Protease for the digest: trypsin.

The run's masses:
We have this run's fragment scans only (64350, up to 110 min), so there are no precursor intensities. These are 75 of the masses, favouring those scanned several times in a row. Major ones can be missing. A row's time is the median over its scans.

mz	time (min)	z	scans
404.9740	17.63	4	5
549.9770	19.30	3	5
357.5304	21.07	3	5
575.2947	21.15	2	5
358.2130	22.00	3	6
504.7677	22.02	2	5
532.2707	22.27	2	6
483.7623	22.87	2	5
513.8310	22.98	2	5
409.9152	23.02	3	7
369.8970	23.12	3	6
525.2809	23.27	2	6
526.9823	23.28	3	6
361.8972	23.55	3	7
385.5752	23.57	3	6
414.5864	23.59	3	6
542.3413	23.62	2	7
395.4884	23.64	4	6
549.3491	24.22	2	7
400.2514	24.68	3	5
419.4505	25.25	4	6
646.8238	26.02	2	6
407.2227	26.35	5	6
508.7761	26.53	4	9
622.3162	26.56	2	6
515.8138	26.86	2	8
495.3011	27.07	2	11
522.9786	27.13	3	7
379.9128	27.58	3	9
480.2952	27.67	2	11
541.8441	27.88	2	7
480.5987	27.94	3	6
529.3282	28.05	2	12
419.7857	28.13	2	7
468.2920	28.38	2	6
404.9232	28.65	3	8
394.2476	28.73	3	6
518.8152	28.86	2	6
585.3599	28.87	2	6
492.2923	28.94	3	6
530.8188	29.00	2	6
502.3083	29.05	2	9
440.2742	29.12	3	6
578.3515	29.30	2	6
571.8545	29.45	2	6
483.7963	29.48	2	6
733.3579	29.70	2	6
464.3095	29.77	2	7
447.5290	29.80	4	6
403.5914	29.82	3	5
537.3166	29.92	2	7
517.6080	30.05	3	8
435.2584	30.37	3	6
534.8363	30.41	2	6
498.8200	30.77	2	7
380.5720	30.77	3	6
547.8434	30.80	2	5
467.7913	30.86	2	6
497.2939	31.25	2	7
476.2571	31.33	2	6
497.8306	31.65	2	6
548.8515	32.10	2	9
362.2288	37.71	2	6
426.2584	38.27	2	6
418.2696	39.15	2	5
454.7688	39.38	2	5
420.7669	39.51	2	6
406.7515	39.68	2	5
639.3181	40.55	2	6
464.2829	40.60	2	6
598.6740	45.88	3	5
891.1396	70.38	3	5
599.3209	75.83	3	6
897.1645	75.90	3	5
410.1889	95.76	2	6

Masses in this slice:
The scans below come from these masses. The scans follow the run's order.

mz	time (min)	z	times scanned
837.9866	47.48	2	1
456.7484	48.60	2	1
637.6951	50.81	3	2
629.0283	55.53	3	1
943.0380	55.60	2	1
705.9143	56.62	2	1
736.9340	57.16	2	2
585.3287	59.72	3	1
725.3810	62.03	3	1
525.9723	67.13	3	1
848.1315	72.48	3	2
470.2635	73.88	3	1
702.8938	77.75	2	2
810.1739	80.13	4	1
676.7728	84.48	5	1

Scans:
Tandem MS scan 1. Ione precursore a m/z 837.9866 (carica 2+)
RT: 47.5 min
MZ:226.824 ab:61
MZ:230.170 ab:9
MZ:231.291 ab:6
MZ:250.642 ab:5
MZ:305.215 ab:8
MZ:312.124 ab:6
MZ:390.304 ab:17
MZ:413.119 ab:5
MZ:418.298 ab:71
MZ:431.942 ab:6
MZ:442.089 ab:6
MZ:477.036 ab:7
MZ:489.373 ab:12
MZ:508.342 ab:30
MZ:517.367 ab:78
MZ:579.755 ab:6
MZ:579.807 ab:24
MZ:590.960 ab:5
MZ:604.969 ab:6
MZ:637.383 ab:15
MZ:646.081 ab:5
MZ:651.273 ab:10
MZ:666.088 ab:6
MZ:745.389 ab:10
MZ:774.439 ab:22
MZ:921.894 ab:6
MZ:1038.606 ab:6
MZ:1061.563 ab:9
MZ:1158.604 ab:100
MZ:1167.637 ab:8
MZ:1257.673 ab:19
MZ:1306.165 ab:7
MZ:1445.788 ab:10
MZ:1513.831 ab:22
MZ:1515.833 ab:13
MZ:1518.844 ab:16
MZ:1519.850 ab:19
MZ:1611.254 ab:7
Peaks accounted for:
305.215 → cleaved tag
390.304 → a1+
418.298 → b1+
489.373 → a2+
508.342 → y2+
517.367 → b2+
579.807 → y8++
637.383 → y3+
651.273 → internal PGTEHE
774.439 → y4+
1038.606 → b7+
1061.563 → y7+
1158.604 → y8+
1167.637 → b8+
1257.673 → y9+
Top hit: [TMTpro]-LVPGTEHEGK[TMTpro]
Confidence in the match: 0.99
Runners-up: none

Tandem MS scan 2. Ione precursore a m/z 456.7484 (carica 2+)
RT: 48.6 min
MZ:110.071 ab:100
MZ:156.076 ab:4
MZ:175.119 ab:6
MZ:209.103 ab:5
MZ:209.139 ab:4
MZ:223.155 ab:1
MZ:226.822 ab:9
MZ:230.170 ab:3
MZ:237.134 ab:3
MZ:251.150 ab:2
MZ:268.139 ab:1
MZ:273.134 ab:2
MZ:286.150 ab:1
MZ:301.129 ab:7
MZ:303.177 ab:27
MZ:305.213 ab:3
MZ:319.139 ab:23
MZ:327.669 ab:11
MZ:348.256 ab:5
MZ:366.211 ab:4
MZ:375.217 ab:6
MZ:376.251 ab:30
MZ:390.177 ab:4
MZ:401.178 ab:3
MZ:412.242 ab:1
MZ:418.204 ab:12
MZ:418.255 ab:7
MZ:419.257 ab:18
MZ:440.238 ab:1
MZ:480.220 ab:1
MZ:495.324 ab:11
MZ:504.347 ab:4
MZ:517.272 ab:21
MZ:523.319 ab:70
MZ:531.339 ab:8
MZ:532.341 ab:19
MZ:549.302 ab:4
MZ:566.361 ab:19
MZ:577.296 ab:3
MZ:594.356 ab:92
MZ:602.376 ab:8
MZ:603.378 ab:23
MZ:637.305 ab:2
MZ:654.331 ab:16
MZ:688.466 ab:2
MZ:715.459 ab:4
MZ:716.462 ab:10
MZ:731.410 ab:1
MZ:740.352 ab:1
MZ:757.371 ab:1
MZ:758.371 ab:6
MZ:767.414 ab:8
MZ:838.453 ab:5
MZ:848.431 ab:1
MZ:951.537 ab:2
Peaks accounted for: no assignments
Top hit: none found

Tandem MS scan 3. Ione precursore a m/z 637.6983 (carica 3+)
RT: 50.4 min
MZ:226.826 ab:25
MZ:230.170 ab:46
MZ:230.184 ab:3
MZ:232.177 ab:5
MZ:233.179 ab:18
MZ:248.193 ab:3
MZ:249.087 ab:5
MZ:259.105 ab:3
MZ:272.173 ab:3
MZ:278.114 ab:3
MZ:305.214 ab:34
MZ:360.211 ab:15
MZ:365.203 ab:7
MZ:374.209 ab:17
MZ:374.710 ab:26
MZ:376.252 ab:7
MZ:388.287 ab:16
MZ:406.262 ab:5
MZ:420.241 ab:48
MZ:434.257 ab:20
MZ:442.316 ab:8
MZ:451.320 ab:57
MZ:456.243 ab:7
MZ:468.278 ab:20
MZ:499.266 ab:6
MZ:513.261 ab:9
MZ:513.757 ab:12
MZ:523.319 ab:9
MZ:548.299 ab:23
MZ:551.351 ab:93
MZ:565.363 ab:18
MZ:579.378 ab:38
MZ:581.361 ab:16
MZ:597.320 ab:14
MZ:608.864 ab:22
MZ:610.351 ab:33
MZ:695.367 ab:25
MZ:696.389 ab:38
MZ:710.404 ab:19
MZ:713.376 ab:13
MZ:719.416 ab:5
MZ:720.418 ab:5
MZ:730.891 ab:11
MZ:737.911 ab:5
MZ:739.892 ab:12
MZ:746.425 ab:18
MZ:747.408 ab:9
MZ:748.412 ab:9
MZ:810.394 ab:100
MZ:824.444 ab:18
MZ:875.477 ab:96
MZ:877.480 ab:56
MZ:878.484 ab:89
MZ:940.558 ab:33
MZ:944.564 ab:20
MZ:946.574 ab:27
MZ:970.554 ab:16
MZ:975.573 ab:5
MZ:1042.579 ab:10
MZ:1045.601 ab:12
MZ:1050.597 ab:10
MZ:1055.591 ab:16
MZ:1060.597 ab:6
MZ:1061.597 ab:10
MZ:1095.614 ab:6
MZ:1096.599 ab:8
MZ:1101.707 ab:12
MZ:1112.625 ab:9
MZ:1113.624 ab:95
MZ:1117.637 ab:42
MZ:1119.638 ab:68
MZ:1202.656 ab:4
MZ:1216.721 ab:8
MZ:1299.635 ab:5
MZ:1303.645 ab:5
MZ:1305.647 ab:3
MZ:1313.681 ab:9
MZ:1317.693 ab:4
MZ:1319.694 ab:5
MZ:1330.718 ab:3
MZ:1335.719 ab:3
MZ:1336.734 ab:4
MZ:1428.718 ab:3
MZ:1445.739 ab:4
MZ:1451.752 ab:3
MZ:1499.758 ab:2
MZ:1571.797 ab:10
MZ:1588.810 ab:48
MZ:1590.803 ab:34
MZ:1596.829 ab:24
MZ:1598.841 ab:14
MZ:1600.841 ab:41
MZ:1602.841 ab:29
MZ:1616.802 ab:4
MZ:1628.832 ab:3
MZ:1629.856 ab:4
Peaks accounted for:
305.214 → cleaved tag
420.241 → b1+
442.316 → y2++
451.320 → y1+
548.299 → b2+
551.351 → y4++
608.864 → y5++
695.367 → b3+
730.891 → b7++
737.911 → y7-NH3++
746.425 → y7++
810.394 → b4+
1216.721 → y5+
Top hit: [TMTpro]-DQFN[Deamidated]SMK[TMTpro]K[TMTpro]
Confidence in the match: 0.99
Runners-up: none

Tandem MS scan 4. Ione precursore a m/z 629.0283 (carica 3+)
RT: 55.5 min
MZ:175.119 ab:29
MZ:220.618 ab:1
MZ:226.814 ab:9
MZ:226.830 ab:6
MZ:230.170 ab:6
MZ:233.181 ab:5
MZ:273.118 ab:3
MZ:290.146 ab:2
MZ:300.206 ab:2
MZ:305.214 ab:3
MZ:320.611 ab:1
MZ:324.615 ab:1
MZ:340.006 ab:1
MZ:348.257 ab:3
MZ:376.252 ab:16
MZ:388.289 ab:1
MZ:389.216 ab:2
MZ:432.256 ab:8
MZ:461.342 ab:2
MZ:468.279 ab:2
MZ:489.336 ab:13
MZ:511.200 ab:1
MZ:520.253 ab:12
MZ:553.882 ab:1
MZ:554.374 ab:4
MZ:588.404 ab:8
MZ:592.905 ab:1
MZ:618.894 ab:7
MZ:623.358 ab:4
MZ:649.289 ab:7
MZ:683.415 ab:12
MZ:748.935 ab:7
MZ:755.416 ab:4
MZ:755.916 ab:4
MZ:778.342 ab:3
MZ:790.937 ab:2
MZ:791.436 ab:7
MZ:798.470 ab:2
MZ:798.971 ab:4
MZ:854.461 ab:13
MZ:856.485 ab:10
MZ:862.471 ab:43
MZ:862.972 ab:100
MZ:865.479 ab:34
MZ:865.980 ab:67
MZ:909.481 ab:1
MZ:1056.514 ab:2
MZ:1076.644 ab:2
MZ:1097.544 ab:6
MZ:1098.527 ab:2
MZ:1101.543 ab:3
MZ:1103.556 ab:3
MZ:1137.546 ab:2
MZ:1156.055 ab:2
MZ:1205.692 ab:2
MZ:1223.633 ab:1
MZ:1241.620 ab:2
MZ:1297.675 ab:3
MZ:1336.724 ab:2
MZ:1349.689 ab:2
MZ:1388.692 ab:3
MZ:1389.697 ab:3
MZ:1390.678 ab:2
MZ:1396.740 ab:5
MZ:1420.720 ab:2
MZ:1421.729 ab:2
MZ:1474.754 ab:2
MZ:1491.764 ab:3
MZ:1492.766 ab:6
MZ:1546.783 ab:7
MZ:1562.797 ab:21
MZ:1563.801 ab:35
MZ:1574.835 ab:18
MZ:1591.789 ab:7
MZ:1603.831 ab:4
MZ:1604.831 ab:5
Peaks accounted for:
175.119 → y1+
273.118 → y2-NH3+
290.146 → y2+
305.214 → cleaved tag
348.257 → a1+
376.252 → b1+
389.216 → y3+
461.342 → a2+
489.336 → b2+
520.253 → y4+
554.374 → b5++
588.404 → b3+
618.894 → b6++
623.358 → parent-NH3+++
683.415 → b7++
748.935 → b8++
755.416 → y10++
755.916 → y10++ 13C
778.342 → y6+
798.470 → b9++
1297.675 → y8+
1396.740 → y9+
Top hit: [TMTpro]-AIVSK[TMTpro]EEMVDR
Confidence in the match: 0.99
Runners-up: none

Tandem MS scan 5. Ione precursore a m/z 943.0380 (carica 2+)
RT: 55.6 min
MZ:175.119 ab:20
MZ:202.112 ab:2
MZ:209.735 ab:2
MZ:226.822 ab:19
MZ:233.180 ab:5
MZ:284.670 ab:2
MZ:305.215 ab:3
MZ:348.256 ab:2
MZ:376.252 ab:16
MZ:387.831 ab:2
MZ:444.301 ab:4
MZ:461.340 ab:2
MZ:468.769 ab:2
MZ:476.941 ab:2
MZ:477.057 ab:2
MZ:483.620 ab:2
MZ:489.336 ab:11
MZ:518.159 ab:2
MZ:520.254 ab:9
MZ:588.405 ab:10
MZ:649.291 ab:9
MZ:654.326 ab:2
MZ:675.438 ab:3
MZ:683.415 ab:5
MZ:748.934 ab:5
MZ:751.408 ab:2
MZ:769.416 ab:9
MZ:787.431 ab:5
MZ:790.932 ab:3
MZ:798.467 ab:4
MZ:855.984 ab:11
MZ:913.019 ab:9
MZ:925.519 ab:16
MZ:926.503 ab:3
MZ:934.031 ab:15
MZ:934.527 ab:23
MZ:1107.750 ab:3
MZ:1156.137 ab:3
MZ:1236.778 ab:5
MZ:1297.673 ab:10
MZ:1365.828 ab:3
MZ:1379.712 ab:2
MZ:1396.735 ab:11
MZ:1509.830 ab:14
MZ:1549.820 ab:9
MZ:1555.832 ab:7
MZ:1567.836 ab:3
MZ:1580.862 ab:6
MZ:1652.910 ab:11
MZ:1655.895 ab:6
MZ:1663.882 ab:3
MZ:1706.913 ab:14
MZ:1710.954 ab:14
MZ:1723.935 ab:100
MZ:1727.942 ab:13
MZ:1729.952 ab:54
Same neutral mass as scan 4, at another charge and at about the same time. Recurring here: scan 4's b3+, b7++, b8++, b9++, y1+, y4+, y8+ and y9+.
Peaks accounted for:
175.119 → y1+
305.215 → cleaved tag
348.256 → a1+
376.252 → b1+
461.340 → a2+
489.336 → b2+
520.254 → y4+
588.405 → b3+
649.291 → y5+
675.438 → b4+
683.415 → b7++
748.934 → b8++
798.467 → b9++
855.984 → b10++
934.031 → parent-H2O++
934.527 → parent-NH3++
1107.750 → b5+
1236.778 → b6+
1297.673 → y8+
1365.828 → b7+
1379.712 → y9-NH3+
1396.735 → y9+
1509.830 → y10+
1710.954 → b10+
Top hit: [TMTpro]-AIVSK[TMTpro]EEMVDR
Confidence in the match: 0.99
Runners-up: none

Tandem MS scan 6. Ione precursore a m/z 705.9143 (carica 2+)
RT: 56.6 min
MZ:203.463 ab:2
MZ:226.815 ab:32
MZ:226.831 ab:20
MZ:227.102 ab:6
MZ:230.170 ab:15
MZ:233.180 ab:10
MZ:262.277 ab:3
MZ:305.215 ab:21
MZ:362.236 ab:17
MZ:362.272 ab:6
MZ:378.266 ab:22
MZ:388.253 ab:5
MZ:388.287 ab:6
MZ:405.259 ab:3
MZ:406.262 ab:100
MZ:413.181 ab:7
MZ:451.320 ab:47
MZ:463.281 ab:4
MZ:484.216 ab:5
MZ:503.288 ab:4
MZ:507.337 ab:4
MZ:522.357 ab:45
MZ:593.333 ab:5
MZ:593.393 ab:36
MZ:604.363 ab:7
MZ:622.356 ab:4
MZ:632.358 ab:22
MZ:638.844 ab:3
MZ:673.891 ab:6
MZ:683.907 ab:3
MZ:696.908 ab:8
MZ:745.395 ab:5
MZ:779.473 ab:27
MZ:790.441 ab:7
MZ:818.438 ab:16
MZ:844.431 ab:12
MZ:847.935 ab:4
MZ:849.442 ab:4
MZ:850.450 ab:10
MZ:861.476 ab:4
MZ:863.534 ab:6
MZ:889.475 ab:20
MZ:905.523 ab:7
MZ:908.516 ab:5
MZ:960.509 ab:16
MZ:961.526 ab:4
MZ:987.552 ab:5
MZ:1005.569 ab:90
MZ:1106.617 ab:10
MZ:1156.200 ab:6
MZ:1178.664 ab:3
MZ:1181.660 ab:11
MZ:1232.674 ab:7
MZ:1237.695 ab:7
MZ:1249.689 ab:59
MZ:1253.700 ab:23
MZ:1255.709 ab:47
Peaks accounted for:
227.102 → internal PE
305.215 → cleaved tag
378.266 → a1+
406.262 → b1+
413.181 → internal PEW
451.320 → y1+
484.216 → internal PEWA
503.288 → y6++
522.357 → y2+
593.393 → y3+
604.363 → a3+
632.358 → b3+
696.908 → parent-H2O++
779.473 → y4+
790.441 → a4+
818.438 → b4+
861.476 → a5+
889.475 → b5+
908.516 → y5+
960.509 → b6+
987.552 → y6-H2O+
1005.569 → y6+
Top hit: [TMTpro]-TPEWAAK[TMTpro]
Confidence in the match: 0.99
Runners-up: none

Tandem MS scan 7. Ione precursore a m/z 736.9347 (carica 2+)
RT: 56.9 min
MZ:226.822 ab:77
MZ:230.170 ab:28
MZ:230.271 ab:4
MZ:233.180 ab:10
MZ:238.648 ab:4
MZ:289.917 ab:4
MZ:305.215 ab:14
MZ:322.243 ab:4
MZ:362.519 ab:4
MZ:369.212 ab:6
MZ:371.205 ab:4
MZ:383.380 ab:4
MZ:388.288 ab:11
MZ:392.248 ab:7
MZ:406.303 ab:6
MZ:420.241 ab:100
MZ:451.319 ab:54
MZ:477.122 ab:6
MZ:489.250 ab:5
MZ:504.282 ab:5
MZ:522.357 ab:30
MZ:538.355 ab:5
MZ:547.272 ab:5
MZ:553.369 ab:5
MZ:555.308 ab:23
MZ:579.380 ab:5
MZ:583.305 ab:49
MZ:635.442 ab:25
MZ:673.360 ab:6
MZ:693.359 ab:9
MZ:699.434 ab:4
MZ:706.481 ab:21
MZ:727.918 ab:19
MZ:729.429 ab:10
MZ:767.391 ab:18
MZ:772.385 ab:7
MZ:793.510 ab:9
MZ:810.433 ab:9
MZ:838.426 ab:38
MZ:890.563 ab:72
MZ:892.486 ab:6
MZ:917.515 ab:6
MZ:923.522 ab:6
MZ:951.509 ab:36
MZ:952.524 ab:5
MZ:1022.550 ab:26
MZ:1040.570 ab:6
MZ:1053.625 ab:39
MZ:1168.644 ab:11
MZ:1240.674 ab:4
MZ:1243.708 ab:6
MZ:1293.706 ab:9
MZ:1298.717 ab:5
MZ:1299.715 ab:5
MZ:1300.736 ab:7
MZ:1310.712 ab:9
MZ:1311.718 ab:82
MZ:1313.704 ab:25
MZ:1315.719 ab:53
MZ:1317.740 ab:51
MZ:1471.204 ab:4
Peaks accounted for:
305.215 → cleaved tag
369.212 → internal PSAL
392.248 → a1+
420.241 → b1+
451.319 → y1+
522.357 → y2+
555.308 → a2+
583.305 → b2+
635.442 → y3+
706.481 → y4+
767.391 → b4+
793.510 → y5+
810.433 → a5+
838.426 → b5+
890.563 → y6+
923.522 → a6+
951.509 → b6+
1022.550 → b7+
1053.625 → y7+
Top hit: [TMTpro]-DYPSALAK[TMTpro]
Confidence in the match: 0.99
Runners-up: none

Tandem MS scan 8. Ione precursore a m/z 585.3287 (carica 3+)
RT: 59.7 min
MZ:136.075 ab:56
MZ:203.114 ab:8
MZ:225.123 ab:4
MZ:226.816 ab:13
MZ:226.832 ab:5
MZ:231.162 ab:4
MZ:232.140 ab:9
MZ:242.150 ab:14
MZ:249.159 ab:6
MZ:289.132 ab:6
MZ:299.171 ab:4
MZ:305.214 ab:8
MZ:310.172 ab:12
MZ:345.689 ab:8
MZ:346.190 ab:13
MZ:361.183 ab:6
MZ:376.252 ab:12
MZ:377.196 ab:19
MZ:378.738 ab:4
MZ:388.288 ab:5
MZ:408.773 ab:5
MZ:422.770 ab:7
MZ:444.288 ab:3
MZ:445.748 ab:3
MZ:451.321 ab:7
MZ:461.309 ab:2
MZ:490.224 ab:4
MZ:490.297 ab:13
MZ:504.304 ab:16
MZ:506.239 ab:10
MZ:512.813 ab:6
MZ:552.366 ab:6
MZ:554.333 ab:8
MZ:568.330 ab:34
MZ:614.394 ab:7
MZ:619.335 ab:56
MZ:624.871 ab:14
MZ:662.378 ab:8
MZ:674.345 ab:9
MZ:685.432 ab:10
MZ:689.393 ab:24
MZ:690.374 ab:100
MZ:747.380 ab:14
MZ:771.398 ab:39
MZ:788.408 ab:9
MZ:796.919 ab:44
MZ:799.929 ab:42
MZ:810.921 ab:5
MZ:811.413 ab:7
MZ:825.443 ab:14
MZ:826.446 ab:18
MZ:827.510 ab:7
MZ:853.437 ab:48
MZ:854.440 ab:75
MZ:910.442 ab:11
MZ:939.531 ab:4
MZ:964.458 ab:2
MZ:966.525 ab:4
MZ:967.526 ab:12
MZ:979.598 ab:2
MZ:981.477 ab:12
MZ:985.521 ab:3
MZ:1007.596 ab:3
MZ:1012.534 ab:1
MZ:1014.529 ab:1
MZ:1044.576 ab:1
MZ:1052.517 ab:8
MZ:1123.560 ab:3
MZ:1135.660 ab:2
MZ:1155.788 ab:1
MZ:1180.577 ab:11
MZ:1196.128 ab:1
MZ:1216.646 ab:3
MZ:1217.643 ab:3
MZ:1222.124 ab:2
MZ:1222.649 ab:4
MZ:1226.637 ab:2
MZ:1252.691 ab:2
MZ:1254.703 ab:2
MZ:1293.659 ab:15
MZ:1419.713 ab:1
Peaks accounted for:
136.075 → imm(Y)
231.162 → b1++
242.150 → internal IGA
289.132 → y2-NH3+
305.214 → cleaved tag
377.196 → y3+
378.738 → b5-NH3++
422.770 → b6++
504.304 → b7++
506.239 → y4+
568.330 → b8++
614.394 → b3-NH3+
624.871 → b9++
685.432 → b4-NH3+
689.393 → b10++
747.380 → y6+
827.510 → b6-NH3+
910.442 → y7+
964.458 → y8-NH3+
979.598 → a7+
981.477 → y8+
1007.596 → b7+
1052.517 → y9+
1123.560 → y10+
1135.660 → b8+
1180.577 → y11+
1293.659 → y12+
Top hit: [TMTpro]-RIGAAAYQLEAMR
Confidence in the match: 0.99
Runners-up: none

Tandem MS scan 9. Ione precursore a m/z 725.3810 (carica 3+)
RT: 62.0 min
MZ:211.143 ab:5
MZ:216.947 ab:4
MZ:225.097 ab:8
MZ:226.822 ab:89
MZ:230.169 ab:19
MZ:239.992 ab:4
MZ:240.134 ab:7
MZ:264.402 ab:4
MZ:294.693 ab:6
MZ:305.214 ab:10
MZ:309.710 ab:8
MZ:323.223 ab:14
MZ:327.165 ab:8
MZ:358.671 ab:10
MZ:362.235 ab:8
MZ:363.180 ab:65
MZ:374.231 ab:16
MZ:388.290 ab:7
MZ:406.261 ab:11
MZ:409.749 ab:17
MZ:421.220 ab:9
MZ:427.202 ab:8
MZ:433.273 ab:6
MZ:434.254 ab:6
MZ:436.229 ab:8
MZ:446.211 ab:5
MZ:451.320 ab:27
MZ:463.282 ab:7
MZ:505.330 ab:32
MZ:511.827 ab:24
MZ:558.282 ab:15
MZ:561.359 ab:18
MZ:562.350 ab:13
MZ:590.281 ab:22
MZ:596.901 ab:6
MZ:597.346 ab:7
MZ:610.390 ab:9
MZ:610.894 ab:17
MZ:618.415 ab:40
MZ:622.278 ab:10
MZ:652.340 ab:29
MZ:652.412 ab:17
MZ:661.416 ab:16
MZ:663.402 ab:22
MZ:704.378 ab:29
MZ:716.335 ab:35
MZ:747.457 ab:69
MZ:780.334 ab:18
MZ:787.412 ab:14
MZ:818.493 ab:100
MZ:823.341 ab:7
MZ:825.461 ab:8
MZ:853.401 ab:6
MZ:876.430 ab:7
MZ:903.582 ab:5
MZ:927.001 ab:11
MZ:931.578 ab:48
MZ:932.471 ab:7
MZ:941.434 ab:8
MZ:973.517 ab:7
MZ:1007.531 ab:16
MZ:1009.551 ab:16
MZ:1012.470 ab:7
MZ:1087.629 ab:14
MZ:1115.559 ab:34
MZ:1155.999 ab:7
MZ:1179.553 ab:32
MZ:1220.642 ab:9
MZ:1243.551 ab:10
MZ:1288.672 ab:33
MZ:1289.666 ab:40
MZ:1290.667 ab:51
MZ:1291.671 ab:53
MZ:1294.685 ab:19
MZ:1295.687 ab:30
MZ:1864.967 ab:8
Peaks accounted for:
240.134 → internal PAA
305.214 → cleaved tag
327.165 → internal PAAS
406.261 → b1+
421.220 → y3+
505.330 → b2+
590.281 → y11-CH4SO++
618.415 → b3+
622.278 → y11++
716.335 → y6-CH4SO+
747.457 → b4+
780.334 → y6+
818.493 → b5+
853.401 → y7-CH4SO+
876.430 → y16-NH3++
903.582 → a6+
927.001 → b15++
931.578 → b6+
1179.553 → y11-CH4SO+
1243.551 → y11+
Top hit: [TMTpro]-TVLEALPAASHPM[Oxidation]DVM[Oxidation]R
Confidence in the match: 0.99
Runners-up: none
Likely also present: [TMTpro]-GTVTPIVDMGR (2+, m/z 725.41): y3+ 363.180, b2+ 463.282, b3+ 562.350, b4+ 663.402, y7+ 787.412, b8+ 1087.629

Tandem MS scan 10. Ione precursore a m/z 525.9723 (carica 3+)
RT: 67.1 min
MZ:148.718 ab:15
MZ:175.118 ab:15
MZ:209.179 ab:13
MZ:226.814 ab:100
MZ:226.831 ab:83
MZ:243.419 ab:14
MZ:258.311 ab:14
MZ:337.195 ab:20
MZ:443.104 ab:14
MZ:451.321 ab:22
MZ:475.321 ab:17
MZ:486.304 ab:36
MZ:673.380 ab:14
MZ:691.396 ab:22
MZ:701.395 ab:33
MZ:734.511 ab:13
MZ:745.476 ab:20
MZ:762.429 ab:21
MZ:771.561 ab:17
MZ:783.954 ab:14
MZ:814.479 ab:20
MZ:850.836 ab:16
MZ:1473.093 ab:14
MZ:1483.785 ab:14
Peaks accounted for:
175.118 → y1+
475.321 → b2+
486.304 → y4+
673.380 → b4-H2O+
691.396 → b4+
701.395 → y6+
762.429 → b5+
814.479 → y7+
Top hit: [TMTpro]-GLESALSQPLTR
Confidence in the match: 0.99
Runners-up: none

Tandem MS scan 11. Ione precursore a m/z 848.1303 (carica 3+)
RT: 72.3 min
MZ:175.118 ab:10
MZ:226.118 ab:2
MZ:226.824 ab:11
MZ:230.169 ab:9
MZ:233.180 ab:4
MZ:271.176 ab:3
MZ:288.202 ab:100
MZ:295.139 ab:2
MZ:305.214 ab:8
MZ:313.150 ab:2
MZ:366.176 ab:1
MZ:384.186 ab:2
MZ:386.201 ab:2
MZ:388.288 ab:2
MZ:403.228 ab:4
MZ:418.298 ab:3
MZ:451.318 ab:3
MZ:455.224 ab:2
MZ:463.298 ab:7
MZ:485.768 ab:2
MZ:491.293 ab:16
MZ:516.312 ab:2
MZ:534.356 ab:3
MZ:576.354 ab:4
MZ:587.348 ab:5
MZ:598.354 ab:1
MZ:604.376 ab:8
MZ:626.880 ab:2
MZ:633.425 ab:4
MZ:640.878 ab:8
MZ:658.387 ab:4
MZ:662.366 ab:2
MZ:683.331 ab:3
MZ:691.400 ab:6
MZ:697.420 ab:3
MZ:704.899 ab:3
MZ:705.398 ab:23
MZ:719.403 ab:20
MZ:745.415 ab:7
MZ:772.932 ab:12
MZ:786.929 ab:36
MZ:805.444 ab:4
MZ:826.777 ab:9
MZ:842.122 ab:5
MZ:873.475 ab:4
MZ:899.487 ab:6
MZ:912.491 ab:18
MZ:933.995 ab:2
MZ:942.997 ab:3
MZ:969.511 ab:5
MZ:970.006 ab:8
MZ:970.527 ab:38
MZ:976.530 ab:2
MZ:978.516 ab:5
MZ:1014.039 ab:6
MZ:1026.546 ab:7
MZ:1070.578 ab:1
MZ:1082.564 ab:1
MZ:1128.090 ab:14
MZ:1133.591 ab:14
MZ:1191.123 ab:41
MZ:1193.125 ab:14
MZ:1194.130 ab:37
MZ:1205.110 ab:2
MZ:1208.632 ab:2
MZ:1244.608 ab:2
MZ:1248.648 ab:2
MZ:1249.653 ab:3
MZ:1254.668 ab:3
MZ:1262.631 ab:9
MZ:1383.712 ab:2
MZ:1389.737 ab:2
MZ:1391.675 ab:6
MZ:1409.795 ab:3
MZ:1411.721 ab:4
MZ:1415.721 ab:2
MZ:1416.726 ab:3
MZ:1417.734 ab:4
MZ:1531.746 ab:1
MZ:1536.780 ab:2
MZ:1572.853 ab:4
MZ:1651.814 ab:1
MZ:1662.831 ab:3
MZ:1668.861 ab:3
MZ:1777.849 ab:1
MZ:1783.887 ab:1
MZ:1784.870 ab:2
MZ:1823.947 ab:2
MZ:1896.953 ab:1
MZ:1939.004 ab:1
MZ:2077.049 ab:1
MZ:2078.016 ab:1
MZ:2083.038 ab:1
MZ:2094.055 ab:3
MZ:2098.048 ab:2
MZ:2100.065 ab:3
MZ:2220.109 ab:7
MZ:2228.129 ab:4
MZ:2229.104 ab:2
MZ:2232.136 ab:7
Peaks accounted for:
175.118 → y1+
226.118 → internal PQ
271.176 → y2-NH3+
288.202 → y2+
295.139 → internal PQS-H2O
305.214 → cleaved tag
313.150 → internal PQS
384.186 → internal PQSA
386.201 → y3-NH3+
403.228 → y3+
455.224 → internal PQSAA
463.298 → a1+
485.768 → y9++
491.293 → b1+
516.312 → y4+
576.354 → b4++
587.348 → y5+
604.376 → b2+
640.878 → b5++
658.387 → y6+
705.398 → b6++
719.403 → b3+
745.415 → y7+
786.929 → b7++
842.122 → parent-H2O+++
873.475 → y8+
899.487 → b9++
912.491 → y13++
933.995 → b10-H2O++
942.997 → b10++
969.511 → b11-H2O++
970.006 → y14++
970.527 → y9+
978.516 → b11++
1014.039 → b12++
1026.546 → y15++
1070.578 → b13++
1128.090 → b14++
1133.591 → y10+
1262.631 → y11+
1391.675 → y12+
1409.795 → b6+
1572.853 → b7+
1939.004 → y14+
Top hit: [TMTpro]-WIDK[TMTpro]EEYPQSAAIDLR
Confidence in the match: 0.99
Runners-up: none

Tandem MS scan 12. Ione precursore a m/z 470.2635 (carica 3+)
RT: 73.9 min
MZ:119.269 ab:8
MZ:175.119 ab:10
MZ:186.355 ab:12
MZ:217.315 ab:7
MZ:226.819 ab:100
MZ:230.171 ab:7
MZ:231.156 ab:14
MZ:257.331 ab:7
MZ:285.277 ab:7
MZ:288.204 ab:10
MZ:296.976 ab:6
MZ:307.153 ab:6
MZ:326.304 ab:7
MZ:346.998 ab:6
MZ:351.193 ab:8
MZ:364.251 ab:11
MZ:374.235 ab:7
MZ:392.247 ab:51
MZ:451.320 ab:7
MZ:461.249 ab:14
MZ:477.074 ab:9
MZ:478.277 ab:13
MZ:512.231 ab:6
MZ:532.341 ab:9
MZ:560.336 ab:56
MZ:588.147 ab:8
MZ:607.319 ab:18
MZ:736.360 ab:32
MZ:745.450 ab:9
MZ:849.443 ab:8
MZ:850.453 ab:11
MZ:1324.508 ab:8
Peaks accounted for:
175.119 → y1+
288.204 → y2+
364.251 → a1+
392.247 → b1+
461.249 → y3-NH3+
478.277 → y3+
532.341 → a3+
560.336 → b3+
607.319 → y4+
736.360 → y5+
849.443 → y6+
Top hit: [TMTpro]-SPAIEEW[Trp->Kynurenin]LR
Confidence in the match: 0.90
Runners-up: none

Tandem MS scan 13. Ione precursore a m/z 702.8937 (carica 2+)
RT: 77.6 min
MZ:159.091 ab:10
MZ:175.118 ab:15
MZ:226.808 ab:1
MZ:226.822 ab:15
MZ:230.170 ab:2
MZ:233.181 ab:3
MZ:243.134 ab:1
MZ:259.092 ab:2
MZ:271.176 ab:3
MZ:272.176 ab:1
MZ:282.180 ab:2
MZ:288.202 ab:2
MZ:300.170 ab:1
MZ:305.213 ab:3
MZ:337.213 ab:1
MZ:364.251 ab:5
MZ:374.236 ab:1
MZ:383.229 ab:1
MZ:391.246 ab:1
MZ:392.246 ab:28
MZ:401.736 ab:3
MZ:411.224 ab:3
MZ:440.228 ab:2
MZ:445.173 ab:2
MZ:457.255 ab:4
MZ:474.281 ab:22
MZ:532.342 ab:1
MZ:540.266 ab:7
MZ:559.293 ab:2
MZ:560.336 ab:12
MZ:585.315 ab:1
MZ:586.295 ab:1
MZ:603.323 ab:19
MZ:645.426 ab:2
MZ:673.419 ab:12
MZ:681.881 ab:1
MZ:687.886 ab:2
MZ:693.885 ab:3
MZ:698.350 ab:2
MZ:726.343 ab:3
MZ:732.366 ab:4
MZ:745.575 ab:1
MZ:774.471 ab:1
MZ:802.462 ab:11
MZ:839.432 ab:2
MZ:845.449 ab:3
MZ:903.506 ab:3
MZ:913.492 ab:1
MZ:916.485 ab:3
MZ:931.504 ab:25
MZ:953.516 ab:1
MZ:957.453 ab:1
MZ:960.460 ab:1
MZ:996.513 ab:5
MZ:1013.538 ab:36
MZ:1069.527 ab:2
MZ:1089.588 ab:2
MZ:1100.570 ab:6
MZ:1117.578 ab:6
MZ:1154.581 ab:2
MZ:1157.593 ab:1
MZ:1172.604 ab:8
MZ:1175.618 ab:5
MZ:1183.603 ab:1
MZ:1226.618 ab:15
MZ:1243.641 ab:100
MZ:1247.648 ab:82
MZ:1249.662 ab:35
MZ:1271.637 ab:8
Compared with scan 12, the neutral mass is about 4.00 Da lighter. Recurring here: scan 12's b1+, b3+, y1+ and y2+. Shifted by that mass: that scan's y3+ to 474.281, y4+ to 603.323, y5+ to 732.366, y6+ to 845.449.
Peaks accounted for:
159.091 → imm(W)
175.118 → y1+
243.134 → internal IE
259.092 → internal EE
271.176 → y2-NH3+
272.176 → internal WL-CO
282.180 → internal PAI
288.202 → y2+
300.170 → internal WL
305.213 → cleaved tag
364.251 → a1+
392.246 → b1+
411.224 → internal PAIE
445.173 → internal EEW
457.255 → y3-NH3+
474.281 → y3+
532.342 → a3+
540.266 → internal PAIEE
560.336 → b3+
585.315 → y4-H2O+
586.295 → y4-NH3+
603.323 → y4+
645.426 → a4+
673.419 → b4+
693.885 → parent-H2O++
726.343 → internal PAIEEW
732.366 → y5+
774.471 → a5+
802.462 → b5+
845.449 → y6+
903.506 → a6+
913.492 → b6-H2O+
916.485 → y7+
931.504 → b6+
996.513 → y8-NH3+
1013.538 → y8+
1089.588 → a7+
1117.578 → b7+
Top hit: [TMTpro]-SPAIEEWLR
Confidence in the match: 0.99
Runners-up: none

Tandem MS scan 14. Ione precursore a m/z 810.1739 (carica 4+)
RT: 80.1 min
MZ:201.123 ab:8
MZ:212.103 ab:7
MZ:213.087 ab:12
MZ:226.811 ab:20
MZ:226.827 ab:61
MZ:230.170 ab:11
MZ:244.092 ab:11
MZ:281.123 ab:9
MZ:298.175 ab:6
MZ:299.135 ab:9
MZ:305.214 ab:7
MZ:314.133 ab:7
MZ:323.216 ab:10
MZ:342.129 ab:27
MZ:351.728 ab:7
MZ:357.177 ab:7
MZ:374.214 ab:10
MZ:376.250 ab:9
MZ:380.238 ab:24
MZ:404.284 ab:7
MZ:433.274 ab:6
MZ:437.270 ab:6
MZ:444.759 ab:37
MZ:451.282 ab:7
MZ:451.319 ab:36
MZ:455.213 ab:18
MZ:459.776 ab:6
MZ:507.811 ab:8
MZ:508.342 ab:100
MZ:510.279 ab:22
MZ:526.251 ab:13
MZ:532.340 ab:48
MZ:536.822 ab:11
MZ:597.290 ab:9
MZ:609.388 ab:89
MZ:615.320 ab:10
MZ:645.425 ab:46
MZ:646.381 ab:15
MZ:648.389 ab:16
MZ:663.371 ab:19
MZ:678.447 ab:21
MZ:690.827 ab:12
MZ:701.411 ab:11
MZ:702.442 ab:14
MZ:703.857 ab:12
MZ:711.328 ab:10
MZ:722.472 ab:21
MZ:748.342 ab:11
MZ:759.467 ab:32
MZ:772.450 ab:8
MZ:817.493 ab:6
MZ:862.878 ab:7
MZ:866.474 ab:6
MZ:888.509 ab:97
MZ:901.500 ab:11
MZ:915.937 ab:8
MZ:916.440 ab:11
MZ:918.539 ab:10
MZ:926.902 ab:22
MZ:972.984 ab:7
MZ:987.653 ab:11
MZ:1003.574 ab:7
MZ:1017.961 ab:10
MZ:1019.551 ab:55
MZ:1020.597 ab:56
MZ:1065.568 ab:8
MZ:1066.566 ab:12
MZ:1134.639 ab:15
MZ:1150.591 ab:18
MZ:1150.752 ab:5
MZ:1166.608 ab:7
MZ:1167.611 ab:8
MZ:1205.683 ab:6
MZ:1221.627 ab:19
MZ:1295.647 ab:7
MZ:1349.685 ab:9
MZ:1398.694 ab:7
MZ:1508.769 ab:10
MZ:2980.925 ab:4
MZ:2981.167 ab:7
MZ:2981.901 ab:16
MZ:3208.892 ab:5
Peaks accounted for:
201.123 → internal SL
212.103 → internal NP
213.087 → internal PD
244.092 → internal GGE
281.123 → internal PNS-H2O
299.135 → internal PNS
305.214 → cleaved tag
314.133 → internal TPD
342.129 → internal PDE
357.177 → internal LGGE
376.250 → b1+
433.274 → b2+
451.319 → y1+
455.213 → internal PDEL
508.342 → y2+
526.251 → internal PDELA
532.340 → b3+
597.290 → internal PDELAA
609.388 → y3+
645.425 → b4+
702.442 → b5+
722.472 → y4+
759.467 → b6+
888.509 → b7+
1003.574 → y7-NH3+
1019.551 → b8+
1020.597 → y7+
1134.639 → y8+
1150.591 → b9+
1205.683 → y9+
1221.627 → b10+
1349.685 → b11+
Top hit: [TMTpro]-AGVLGGEMMAQGTPDELAANPNSLTGK[TMTpro]
Confidence in the match: 0.99
Runners-up: none

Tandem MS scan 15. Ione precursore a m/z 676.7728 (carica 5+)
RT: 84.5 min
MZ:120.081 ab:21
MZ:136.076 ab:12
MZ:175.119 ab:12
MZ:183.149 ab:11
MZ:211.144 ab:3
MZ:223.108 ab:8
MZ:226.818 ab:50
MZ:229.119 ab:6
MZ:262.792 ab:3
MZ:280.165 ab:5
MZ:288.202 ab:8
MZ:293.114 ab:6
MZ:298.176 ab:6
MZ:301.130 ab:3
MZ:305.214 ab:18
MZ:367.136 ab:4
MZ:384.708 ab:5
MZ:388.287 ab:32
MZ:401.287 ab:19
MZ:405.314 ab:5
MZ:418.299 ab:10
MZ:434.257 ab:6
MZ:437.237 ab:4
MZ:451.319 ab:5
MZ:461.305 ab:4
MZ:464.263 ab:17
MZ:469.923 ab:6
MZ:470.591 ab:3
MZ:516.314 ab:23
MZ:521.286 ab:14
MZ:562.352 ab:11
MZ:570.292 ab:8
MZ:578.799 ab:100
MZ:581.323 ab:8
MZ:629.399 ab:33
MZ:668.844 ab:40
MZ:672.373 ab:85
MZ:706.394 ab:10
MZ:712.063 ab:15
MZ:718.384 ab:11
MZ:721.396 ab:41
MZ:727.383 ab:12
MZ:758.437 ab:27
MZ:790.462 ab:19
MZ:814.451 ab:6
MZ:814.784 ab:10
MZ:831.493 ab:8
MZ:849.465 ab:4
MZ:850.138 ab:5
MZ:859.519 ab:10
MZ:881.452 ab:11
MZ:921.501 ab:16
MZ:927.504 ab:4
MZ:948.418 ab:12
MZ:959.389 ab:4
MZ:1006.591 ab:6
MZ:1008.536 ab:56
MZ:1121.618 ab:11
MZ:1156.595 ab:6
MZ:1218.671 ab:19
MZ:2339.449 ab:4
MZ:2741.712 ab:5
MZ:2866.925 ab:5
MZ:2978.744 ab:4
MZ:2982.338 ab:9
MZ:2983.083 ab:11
Peaks accounted for:
120.081 → imm(F)
136.076 → imm(Y)
175.119 → y1+
183.149 → internal PI-CO
211.144 → internal PI
229.119 → internal VE
280.165 → internal PTV-H2O
288.202 → y2+
293.114 → internal YE
298.176 → internal PTV
305.214 → cleaved tag
367.136 → internal HND
401.287 → y3+
418.299 → b1+
464.263 → b6++
516.314 → y4+
521.286 → b7++
562.352 → internal EK[TMTpro]
570.292 → b8-NH3++
578.799 → b8++
629.399 → y5+
668.844 → b10-H2O++
672.373 → b13+++
718.384 → b11-H2O++
721.396 → b14+++
727.383 → b11++
758.437 → y6+
790.462 → b5+
859.519 → internal PTVEK[TMTpro]
921.501 → y7+
1006.591 → internal PTVEK[TMTpro]F
1008.536 → y8+
1121.618 → y9+
1156.595 → b8+
1218.671 → y10+
Top hit: [TMTpro]-ITAAEHNDPTVEK[TMTpro]FPISYEIDILR
Confidence in the match: 0.99
Runners-up: none

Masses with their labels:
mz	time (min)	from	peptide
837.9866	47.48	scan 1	[TMTpro]-LVPGTEHEGK[TMTpro]
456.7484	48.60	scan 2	not assigned
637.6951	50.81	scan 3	[TMTpro]-DQFN[Deamidated]SMK[TMTpro]K[TMTpro]
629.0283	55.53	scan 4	[TMTpro]-AIVSK[TMTpro]EEMVDR
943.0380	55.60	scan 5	[TMTpro]-AIVSK[TMTpro]EEMVDR
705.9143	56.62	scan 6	[TMTpro]-TPEWAAK[TMTpro]
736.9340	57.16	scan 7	[TMTpro]-DYPSALAK[TMTpro]
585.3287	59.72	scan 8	[TMTpro]-RIGAAAYQLEAMR
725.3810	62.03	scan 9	[TMTpro]-TVLEALPAASHPM[Oxidation]DVM[Oxidation]R
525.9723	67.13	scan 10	[TMTpro]-GLESALSQPLTR
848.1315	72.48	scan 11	[TMTpro]-WIDK[TMTpro]EEYPQSAAIDLR
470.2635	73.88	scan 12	[TMTpro]-SPAIEEW[Trp->Kynurenin]LR
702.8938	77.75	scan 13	[TMTpro]-SPAIEEWLR
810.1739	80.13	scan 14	[TMTpro]-AGVLGGEMMAQGTPDELAANPNSLTGK[TMTpro]
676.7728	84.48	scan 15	[TMTpro]-ITAAEHNDPTVEK[TMTpro]FPISYEIDILR